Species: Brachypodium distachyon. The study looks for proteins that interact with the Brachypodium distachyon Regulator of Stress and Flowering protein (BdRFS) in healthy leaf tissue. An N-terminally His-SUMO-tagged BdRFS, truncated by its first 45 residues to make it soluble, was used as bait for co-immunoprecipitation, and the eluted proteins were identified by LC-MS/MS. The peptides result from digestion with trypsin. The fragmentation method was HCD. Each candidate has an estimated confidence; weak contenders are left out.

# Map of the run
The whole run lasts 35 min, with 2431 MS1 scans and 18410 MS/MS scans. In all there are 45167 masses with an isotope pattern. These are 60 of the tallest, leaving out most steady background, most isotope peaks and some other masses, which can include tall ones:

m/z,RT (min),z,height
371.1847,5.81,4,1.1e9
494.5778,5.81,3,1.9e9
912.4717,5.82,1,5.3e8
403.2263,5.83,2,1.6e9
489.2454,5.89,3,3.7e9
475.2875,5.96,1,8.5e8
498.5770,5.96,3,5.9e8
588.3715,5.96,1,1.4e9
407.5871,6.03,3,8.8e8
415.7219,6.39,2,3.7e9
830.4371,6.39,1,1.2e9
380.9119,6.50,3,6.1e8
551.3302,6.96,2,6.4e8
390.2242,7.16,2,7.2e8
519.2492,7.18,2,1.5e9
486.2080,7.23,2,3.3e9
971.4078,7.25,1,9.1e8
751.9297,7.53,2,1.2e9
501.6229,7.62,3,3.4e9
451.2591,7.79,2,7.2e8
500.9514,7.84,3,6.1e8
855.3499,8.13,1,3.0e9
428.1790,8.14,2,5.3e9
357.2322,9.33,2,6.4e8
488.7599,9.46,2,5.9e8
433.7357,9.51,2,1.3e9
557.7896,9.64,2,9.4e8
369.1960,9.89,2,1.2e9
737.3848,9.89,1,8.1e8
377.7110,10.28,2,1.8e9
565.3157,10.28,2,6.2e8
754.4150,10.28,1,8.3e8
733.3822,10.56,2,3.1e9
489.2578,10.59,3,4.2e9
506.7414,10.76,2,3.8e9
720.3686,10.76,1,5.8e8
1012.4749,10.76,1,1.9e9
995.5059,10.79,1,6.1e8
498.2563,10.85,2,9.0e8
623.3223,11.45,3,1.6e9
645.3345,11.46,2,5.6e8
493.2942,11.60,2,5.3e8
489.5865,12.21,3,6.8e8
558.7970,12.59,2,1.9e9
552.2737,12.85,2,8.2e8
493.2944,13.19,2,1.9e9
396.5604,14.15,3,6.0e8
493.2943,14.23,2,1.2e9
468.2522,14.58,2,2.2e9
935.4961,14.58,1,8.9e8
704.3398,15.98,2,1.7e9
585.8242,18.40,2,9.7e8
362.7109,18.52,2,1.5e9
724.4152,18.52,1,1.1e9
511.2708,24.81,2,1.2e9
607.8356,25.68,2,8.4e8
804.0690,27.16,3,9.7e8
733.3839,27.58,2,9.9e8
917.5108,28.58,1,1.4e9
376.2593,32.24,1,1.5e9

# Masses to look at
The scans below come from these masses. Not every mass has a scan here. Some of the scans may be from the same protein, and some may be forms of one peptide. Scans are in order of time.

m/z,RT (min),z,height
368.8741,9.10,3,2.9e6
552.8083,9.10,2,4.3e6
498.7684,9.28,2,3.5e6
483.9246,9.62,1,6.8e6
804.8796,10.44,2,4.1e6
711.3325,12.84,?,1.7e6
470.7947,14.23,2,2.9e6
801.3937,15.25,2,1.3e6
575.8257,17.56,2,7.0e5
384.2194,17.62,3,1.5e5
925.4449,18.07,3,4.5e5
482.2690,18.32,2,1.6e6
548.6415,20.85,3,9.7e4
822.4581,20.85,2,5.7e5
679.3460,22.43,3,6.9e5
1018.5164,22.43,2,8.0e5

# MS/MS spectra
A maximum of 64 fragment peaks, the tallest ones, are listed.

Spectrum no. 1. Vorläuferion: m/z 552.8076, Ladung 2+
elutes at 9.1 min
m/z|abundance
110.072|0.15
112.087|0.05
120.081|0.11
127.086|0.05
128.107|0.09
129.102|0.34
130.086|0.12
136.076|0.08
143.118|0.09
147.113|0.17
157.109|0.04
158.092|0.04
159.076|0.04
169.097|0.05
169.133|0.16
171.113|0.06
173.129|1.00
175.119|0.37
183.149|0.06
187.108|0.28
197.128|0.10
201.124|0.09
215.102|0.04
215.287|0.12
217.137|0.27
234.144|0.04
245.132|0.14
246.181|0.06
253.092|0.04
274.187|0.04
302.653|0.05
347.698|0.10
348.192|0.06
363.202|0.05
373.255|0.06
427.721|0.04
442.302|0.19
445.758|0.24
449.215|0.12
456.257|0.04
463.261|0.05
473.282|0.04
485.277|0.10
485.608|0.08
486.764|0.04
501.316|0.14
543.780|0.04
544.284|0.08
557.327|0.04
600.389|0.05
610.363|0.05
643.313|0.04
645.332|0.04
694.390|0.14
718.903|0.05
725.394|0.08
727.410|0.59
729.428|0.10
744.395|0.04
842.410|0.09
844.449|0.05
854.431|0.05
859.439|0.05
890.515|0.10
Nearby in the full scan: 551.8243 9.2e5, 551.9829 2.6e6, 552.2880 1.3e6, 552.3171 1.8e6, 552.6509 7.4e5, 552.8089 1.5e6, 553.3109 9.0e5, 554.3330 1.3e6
Best candidate: DVPVHDPVVK 99%
From: Cysteine proteinase inhibitor (LOC100826431, A0A0Q3FZP8)
Peak assignments: 110.072 is Imm-H, 129.102 is y1-H2O, 130.086 is y1-NH3, 147.113 is y1, 187.108 is a2, 215.102 is b2, 246.181 is y2, 347.698 is y6++, 442.302 is y4, 445.758 is y8++, 449.215 is internal PVHD, 557.327 is y5, 645.332 is internal PVHDPV, 694.390 is y6, 859.439 is b8, 890.515 is y8
Likely co-fragmented peptide: SIPIRKDDEVQVVR, 3+, precursor 551.98. Ions: 175.119 is y1, 201.124 is b2, 274.187 is y2, 373.255 is y3, 501.316 is y4, 729.428 is y6, 844.449 is y7

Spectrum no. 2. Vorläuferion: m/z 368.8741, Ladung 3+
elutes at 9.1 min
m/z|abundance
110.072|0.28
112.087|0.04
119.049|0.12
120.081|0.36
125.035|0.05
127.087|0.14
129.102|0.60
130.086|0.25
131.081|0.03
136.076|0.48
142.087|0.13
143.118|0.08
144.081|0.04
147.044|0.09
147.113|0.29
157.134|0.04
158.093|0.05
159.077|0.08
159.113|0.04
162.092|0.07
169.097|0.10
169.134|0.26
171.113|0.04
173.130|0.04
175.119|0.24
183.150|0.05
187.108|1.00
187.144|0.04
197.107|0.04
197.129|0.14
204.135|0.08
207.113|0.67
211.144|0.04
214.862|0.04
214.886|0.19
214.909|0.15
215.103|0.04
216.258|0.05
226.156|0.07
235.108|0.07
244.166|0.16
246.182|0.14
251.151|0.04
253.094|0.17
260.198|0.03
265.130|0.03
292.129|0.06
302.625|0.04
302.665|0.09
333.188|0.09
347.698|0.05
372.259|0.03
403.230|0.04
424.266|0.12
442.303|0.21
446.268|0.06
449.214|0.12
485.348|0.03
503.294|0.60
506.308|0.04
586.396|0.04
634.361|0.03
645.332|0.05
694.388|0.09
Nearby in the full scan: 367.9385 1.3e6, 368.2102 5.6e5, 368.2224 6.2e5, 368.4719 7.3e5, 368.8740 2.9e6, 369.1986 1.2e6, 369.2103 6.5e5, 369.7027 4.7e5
Same neutral mass as scan 1, at another charge and at about the same time. The peaks in common include that scan's b2, y1, y2, y4, y6 and y6++.
Best candidate: DVPVHDPVVK 99%
From: Cysteine proteinase inhibitor (LOC100826431, A0A0Q3FZP8)
Peak assignments: 110.072 is Imm-H, 129.102 is y1-H2O, 130.086 is y1-NH3, 147.113 is y1, 173.130 is y3++, 187.108 is a2, 215.103 is b2, 246.182 is y2, 347.698 is y6++, 442.303 is y4, 449.214 is internal PVHD, 645.332 is internal PVHDPV, 694.388 is y6

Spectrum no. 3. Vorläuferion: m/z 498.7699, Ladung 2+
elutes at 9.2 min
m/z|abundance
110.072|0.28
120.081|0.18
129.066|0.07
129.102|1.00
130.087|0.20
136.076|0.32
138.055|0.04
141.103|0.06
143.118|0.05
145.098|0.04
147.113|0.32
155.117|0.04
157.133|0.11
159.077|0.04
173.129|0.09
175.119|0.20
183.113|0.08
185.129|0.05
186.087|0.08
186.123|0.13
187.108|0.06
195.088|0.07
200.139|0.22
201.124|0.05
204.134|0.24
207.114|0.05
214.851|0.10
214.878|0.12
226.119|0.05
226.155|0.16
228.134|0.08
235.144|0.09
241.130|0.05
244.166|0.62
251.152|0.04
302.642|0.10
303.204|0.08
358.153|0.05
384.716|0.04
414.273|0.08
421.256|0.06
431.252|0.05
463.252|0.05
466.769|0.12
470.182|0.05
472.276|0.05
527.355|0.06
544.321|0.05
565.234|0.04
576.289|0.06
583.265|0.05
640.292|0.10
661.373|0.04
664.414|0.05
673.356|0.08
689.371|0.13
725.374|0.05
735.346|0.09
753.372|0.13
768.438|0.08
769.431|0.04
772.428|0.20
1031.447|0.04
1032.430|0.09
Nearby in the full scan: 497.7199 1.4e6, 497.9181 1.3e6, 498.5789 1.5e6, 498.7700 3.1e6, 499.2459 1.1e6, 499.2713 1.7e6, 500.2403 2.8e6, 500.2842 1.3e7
Best candidate: AGGM[+15.9949]HIGLPK 99%
From: Large ribosomal subunit protein uL15/eL18 domain-containing protein (LOC100827203, I1H7Z7)
Peak assignments: 110.072 is Imm-H, 129.066 is b2, 129.102 is y1-H2O, 130.087 is y1-NH3, 147.113 is y1, 186.087 is b3, 226.155 is y2-H2O, 244.166 is y2, 414.273 is y4, 421.256 is internal HIGL, 431.252 is y9-CH4SO++, 463.252 is y9++, 466.769 is parent-CH4SO++, 470.182 is b5, 527.355 is y5, 576.289 is b7-CH4SO, 583.265 is b6, 640.292 is b7, 664.414 is y6, 689.371 is b8-CH4SO, 725.374 is a8, 753.372 is b8

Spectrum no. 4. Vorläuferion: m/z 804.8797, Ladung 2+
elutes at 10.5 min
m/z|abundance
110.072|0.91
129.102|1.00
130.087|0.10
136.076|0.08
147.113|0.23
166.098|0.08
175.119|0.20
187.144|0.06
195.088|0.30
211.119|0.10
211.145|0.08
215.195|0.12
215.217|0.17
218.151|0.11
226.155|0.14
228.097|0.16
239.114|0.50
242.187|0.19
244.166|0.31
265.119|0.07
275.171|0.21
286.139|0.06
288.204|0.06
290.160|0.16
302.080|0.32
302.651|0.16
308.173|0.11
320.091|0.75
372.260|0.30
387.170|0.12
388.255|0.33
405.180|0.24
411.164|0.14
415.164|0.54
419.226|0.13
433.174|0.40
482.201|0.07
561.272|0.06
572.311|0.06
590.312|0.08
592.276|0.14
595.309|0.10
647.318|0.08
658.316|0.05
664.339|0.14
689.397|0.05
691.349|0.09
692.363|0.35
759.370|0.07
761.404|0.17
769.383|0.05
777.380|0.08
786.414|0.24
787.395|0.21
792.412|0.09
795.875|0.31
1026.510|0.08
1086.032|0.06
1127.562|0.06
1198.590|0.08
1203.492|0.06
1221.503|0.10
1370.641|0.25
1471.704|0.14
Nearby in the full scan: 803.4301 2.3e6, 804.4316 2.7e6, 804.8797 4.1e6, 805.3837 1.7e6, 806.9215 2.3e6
Best candidate: HTGDATSFTTSDLGAK 99%
From: Cysteine proteinase inhibitor (LOC100826431, A0A0Q3FZP8)
Peak assignments: 110.072 is Imm-H, 129.102 is y1-H2O, 130.087 is y1-NH3, 147.113 is y1, 211.119 is a2, 218.151 is y2, 239.114 is b2, 275.171 is y3, 286.139 is internal DLG, 388.255 is y4, 411.164 is b4, 482.201 is b5, 572.311 is y6-H2O, 590.312 is y6, 691.349 is y7, 792.412 is y8, 795.875 is parent-H2O++, 1026.510 is y10, 1127.562 is y11, 1198.590 is y12, 1203.492 is b12-H2O, 1221.503 is b12, 1370.641 is y14, 1471.704 is y15

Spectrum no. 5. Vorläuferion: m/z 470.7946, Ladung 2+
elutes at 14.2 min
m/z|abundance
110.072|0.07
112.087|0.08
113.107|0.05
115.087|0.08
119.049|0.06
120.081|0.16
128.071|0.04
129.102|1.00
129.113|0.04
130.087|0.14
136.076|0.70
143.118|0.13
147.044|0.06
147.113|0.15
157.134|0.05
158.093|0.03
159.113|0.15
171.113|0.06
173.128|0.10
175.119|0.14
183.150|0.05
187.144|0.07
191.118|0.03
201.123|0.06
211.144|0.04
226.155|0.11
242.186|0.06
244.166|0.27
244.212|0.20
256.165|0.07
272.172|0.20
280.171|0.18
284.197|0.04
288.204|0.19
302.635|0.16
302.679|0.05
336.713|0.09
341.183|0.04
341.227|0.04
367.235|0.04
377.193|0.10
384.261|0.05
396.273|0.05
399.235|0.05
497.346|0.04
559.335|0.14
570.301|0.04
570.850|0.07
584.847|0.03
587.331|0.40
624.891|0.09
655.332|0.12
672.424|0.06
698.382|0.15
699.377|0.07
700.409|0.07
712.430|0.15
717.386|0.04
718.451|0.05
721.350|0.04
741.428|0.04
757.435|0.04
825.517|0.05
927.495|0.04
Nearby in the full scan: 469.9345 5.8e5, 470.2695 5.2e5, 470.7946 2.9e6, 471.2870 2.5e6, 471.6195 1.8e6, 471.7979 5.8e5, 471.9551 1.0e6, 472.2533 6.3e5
Best candidate: no reliable match

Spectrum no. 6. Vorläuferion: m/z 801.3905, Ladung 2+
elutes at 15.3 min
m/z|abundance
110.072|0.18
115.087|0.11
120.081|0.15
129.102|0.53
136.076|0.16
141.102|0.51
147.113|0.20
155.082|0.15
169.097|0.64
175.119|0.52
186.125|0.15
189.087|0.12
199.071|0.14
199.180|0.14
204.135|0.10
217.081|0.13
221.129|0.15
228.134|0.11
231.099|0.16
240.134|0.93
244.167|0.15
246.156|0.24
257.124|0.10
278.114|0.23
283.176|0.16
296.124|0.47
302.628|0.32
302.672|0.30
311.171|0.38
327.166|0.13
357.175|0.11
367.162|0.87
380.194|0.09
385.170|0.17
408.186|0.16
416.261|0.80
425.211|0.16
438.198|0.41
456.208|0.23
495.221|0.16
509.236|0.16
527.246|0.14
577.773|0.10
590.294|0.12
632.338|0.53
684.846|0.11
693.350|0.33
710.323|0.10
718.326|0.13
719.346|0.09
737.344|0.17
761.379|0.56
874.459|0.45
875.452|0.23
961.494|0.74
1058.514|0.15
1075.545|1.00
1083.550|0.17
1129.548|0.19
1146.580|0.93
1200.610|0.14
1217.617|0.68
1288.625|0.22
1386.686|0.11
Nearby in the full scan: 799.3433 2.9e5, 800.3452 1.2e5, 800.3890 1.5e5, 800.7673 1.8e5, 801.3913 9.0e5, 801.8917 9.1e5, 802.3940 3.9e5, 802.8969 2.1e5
Best candidate: ESPAAANSLETDGLAR 99%
From: Cysteine proteinase inhibitor (LOC100826431, A0A0Q3FZP8)
Peak assignments: 141.102 is internal PA-CO, 169.097 is internal PA, 175.119 is y1, 189.087 is a2, 199.071 is b2-H2O, 217.081 is b2, 231.099 is internal ET, 240.134 is internal PAA, 246.156 is y2, 257.124 is internal AAN, 296.124 is b3-H2O, 311.171 is internal PAAA, 327.166 is internal SPAA, 357.175 is a4, 367.162 is b4-H2O, 385.170 is b4, 416.261 is y4, 425.211 is internal PAAAN, 438.198 is b5-H2O, 456.208 is b5, 509.236 is b6-H2O, 527.246 is b6, 632.338 is y6, 684.846 is y14-NH3++, 693.350 is y14++, 761.379 is y7, 874.459 is y8, 961.494 is y9, 1058.514 is y10-NH3, 1075.545 is y10, 1129.548 is y11-NH3, 1146.580 is y11, 1217.617 is y12

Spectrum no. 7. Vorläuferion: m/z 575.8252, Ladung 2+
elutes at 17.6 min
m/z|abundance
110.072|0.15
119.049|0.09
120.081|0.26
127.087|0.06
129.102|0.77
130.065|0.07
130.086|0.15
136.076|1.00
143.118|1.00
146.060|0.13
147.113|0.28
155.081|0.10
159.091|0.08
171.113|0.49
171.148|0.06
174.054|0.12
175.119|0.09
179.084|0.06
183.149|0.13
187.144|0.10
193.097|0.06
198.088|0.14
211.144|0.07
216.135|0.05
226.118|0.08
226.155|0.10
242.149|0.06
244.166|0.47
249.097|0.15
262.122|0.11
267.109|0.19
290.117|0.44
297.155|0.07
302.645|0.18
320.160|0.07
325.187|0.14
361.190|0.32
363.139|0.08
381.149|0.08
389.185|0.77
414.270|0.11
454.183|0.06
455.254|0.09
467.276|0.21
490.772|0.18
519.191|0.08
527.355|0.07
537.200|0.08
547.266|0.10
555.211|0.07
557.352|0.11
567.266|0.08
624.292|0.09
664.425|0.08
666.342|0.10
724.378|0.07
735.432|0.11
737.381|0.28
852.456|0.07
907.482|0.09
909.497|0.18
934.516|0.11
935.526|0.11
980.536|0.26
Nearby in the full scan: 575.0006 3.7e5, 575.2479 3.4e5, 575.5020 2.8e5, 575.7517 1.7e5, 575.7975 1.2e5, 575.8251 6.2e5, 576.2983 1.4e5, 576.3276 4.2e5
Relative to scan 3, the neutral mass is about 154.11 Da heavier. Recurring here: scan 3's y1, y2, y4 and y5. Shifted by that mass: scan 3's b5 to 624.292 (b7 here), b6 to 737.381 (b8 here), b8 to 907.482 (b10 here).
Best candidate: GIAGGMHIGLPK 99%
From: Large ribosomal subunit protein uL15/eL18 domain-containing protein (LOC100827203, I1H7Z7)
Peak assignments: 110.072 is Imm-H, 129.102 is y1-H2O, 130.086 is y1-NH3, 143.118 is a2, 147.113 is y1, 171.113 is b2, 226.155 is y2-H2O, 242.149 is b3, 244.166 is y2, 414.270 is y4, 455.254 is y9++, 490.772 is y10++, 527.355 is y5, 624.292 is b7, 737.381 is b8, 907.482 is b10, 909.497 is y9, 980.536 is y10

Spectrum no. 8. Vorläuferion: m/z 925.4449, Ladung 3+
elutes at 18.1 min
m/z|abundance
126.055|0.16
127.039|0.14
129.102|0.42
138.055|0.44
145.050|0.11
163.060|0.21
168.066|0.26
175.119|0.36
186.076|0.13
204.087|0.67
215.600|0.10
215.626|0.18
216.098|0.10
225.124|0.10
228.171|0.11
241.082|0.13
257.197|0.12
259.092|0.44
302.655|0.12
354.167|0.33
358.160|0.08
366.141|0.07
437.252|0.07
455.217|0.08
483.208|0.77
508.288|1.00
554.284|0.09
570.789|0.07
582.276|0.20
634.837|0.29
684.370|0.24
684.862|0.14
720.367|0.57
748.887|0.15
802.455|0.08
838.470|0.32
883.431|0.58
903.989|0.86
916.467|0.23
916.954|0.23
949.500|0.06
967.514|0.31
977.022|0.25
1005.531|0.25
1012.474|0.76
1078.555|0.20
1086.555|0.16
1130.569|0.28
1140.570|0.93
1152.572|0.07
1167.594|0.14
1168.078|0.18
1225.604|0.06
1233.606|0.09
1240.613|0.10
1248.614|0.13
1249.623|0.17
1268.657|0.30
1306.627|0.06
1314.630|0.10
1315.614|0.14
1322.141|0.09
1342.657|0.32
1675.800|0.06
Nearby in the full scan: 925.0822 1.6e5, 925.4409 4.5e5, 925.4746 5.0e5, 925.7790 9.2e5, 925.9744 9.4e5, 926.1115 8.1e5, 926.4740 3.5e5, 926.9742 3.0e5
Best candidate: no peptide assigned

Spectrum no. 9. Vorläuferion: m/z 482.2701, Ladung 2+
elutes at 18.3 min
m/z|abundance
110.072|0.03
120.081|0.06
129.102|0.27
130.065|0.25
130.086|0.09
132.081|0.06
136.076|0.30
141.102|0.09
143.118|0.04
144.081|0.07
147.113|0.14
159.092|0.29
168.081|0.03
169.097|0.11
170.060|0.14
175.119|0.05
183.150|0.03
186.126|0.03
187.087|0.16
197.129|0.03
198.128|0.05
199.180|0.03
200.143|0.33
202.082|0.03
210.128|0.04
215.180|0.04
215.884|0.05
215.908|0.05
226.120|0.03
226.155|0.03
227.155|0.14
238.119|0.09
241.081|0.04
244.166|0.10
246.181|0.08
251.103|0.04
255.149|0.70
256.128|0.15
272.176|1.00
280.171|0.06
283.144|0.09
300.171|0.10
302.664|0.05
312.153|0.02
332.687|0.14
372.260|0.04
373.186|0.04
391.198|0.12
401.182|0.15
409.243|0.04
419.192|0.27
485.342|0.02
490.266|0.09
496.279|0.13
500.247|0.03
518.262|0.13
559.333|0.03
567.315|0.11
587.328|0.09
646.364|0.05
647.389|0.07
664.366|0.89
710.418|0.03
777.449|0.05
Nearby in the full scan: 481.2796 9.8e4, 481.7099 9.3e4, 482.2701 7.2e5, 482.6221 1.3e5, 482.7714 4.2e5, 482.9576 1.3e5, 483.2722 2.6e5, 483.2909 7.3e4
Best candidate: WLPASYVK 99%
From: Large ribosomal subunit protein uL15/eL18 domain-containing protein (LOC100827203, I1H7Z7)
Peak assignments: 129.102 is y1-H2O, 130.086 is y1-NH3, 136.076 is Imm-Y, 141.102 is internal PA-CO, 147.113 is y1, 159.092 is Imm-W, 169.097 is internal PA, 238.119 is internal PAS-H2O, 246.181 is y2, 251.103 is internal SY, 256.128 is internal PAS, 272.176 is a2, 300.171 is b2, 332.687 is y6++, 409.243 is y3, 419.192 is internal PASY, 496.279 is y4, 518.262 is internal PASYV, 567.315 is y5, 664.366 is y6, 777.449 is y7

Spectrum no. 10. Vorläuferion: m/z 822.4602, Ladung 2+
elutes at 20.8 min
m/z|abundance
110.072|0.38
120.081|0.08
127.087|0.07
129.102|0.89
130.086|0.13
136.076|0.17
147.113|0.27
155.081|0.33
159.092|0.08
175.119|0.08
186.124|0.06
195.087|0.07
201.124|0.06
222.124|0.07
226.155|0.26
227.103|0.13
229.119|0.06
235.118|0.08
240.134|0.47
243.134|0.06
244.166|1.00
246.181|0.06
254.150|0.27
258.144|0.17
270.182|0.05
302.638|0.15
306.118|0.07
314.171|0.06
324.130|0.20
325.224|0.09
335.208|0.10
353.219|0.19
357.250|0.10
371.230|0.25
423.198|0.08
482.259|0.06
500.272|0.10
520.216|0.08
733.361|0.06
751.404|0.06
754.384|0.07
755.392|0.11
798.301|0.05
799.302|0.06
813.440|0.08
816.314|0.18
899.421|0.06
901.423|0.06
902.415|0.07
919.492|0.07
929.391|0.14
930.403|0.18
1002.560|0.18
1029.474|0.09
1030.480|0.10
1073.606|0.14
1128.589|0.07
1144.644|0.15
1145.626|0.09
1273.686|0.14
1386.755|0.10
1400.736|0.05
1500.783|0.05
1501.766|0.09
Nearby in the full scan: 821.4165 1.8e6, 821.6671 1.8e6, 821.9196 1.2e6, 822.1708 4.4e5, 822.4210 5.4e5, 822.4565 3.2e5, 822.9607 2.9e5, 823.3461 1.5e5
Best candidate: EKLEAAGC[+57.0215]TLTLLPK 99%
From: Large ribosomal subunit protein uL15/eL18 domain-containing protein (LOC100827203, I1H7Z7)
Peak assignments: 129.102 is y1-H2O, 130.086 is y1-NH3, 147.113 is y1, 226.155 is y2-H2O, 240.134 is b2-H2O, 244.166 is y2, 258.144 is b2, 314.171 is internal LEA, 353.219 is b3-H2O, 357.250 is y3, 371.230 is b3, 482.259 is b4-H2O, 500.272 is b4, 813.440 is parent-H2O++, 1002.560 is y9, 1073.606 is y10, 1144.644 is y11, 1273.686 is y12, 1386.755 is y13, 1400.736 is b13
Likely co-fragmented peptide: EGHVDYDLVPGVVYTHPEVASVGKTEEQVK, 4+, precursor 821.17. Ions: 246.181 is y2, 324.130 is b3, 423.198 is b4, 816.314 is b7, 1500.783 is y14

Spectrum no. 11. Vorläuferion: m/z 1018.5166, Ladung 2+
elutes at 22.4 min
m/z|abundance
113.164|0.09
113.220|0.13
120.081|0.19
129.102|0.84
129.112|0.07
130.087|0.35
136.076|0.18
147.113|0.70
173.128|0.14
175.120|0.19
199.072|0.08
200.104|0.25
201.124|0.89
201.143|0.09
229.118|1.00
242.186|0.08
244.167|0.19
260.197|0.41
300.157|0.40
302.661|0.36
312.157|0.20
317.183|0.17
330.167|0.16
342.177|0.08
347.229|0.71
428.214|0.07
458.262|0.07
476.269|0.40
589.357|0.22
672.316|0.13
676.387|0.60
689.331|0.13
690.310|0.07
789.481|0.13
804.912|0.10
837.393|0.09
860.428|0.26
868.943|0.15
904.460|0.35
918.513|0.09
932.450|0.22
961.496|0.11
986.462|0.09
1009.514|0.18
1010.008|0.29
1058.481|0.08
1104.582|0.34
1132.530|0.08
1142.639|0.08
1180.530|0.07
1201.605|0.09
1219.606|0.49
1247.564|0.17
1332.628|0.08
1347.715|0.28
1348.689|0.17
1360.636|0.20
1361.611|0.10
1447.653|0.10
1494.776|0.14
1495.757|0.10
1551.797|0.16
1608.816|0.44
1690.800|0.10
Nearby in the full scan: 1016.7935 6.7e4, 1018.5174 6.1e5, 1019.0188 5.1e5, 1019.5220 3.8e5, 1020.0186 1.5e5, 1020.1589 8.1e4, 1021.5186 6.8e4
Best candidate: DIAQGGFKDGEEISLESLK 99%
From: Large ribosomal subunit protein uL15/eL18 domain-containing protein (LOC100827203, I1H7Z7)
Peak assignments: 120.081 is Imm-F, 129.102 is y1-H2O, 130.087 is y1-NH3, 147.113 is y1, 200.104 is internal AQ, 201.124 is a2, 229.118 is b2, 242.186 is y2-H2O, 260.197 is y2, 300.157 is b3, 312.157 is internal EIS-H2O, 330.167 is internal EIS, 347.229 is y3, 428.214 is b4, 458.262 is y4-H2O, 476.269 is y4, 589.357 is y5, 672.316 is b13-NH3++, 676.387 is y6, 689.331 is b7, 789.481 is y7, 804.912 is y15++, 860.428 is y16-NH3++, 868.943 is y16++, 904.460 is y17++, 918.513 is y8, 932.450 is b9, 1009.514 is parent-H2O++, 1010.008 is parent-NH3++, 1104.582 is y10, 1201.605 is y11-H2O, 1219.606 is y11, 1247.564 is b12, 1347.715 is y12, 1360.636 is b13, 1447.653 is b14, 1494.776 is y13, 1551.797 is y14, 1608.816 is y15

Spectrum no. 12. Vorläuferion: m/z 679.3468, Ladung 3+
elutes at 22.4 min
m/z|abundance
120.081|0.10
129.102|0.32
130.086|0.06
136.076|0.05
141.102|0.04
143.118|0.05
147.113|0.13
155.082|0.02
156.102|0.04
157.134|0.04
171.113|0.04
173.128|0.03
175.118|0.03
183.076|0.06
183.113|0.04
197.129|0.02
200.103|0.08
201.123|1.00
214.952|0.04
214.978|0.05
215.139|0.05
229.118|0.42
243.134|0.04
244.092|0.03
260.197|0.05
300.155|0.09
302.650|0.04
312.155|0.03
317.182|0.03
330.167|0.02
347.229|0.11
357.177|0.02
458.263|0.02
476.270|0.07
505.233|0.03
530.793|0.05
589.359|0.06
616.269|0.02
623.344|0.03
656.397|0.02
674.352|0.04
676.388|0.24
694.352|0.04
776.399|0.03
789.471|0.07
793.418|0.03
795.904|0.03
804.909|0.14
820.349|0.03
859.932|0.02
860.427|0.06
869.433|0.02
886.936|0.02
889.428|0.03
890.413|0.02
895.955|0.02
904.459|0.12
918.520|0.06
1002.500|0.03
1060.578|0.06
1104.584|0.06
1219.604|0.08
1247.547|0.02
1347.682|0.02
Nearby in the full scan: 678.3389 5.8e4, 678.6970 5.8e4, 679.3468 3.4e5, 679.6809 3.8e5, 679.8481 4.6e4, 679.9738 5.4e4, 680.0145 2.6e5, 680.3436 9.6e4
The same neutral mass as scan 11, at another charge and at about the same time. Recurring here: that scan's y5, y6, y7, y8, y10, y11, y15++ and y17++.
Best candidate: DIAQGGFKDGEEISLESLK 99%
From: Large ribosomal subunit protein uL15/eL18 domain-containing protein (LOC100827203, I1H7Z7)
Peak assignments: 120.081 is Imm-F, 129.102 is y1-H2O, 130.086 is y1-NH3, 147.113 is y1, 200.103 is internal AQ, 201.123 is a2, 215.139 is internal EI-CO, 229.118 is b2, 243.134 is internal EI, 260.197 is y2, 300.155 is b3, 312.155 is internal EIS-H2O, 330.167 is internal EIS, 347.229 is y3, 458.263 is y4-H2O, 476.270 is y4, 589.359 is y5, 674.352 is y12++, 676.388 is y6, 776.399 is y14++, 789.471 is y7, 795.904 is y15-H2O++, 804.909 is y15++, 859.932 is y16-H2O++, 860.427 is y16-NH3++, 904.459 is y17++, 918.520 is y8, 1104.584 is y10, 1219.604 is y11, 1247.547 is b12

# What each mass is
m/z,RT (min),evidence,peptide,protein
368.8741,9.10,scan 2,DVPVHDPVVK,Cysteine proteinase inhibitor (A0A0Q3FZP8)
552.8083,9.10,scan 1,DVPVHDPVVK,Cysteine proteinase inhibitor (A0A0Q3FZP8)
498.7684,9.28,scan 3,AGGM[+15.9949]HIGLPK,Large ribosomal subunit protein uL15/eL18 domain-containing protein (I1H7Z7)
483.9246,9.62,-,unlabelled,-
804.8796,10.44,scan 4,HTGDATSFTTSDLGAK,Cysteine proteinase inhibitor (A0A0Q3FZP8)
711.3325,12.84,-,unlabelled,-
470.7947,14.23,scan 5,unlabelled,-
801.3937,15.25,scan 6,ESPAAANSLETDGLAR,Cysteine proteinase inhibitor (A0A0Q3FZP8)
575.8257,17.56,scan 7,GIAGGMHIGLPK,Large ribosomal subunit protein uL15/eL18 domain-containing protein (I1H7Z7)
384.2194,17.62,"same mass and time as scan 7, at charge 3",GIAGGMHIGLPK,Large ribosomal subunit protein uL15/eL18 domain-containing protein (I1H7Z7)
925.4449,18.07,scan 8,unlabelled,-
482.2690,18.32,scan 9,WLPASYVK,Large ribosomal subunit protein uL15/eL18 domain-containing protein (I1H7Z7)
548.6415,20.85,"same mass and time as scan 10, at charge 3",EKLEAAGC[+57.0215]TLTLLPK,Large ribosomal subunit protein uL15/eL18 domain-containing protein (I1H7Z7)
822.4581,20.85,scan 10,EKLEAAGC[+57.0215]TLTLLPK,Large ribosomal subunit protein uL15/eL18 domain-containing protein (I1H7Z7)
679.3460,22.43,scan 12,DIAQGGFKDGEEISLESLK,Large ribosomal subunit protein uL15/eL18 domain-containing protein (I1H7Z7)
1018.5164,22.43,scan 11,DIAQGGFKDGEEISLESLK,Large ribosomal subunit protein uL15/eL18 domain-containing protein (I1H7Z7)

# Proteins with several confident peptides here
- Scans 1, 2, 4 and 6: 3 peptides of Cysteine proteinase inhibitor (LOC100826431, A0A0Q3FZP8). These scans cover residues 45-60, 127-142 and 152-161 of its 242 residues.
- Scans 3, 7, 9, 10, 11 and 12: 5 peptides of Large ribosomal subunit protein uL15/eL18 domain-containing protein (LOC100827203, I1H7Z7). These scans cover residues 136-147, 155-173, 214-228 and 232-239 of its 263 residues.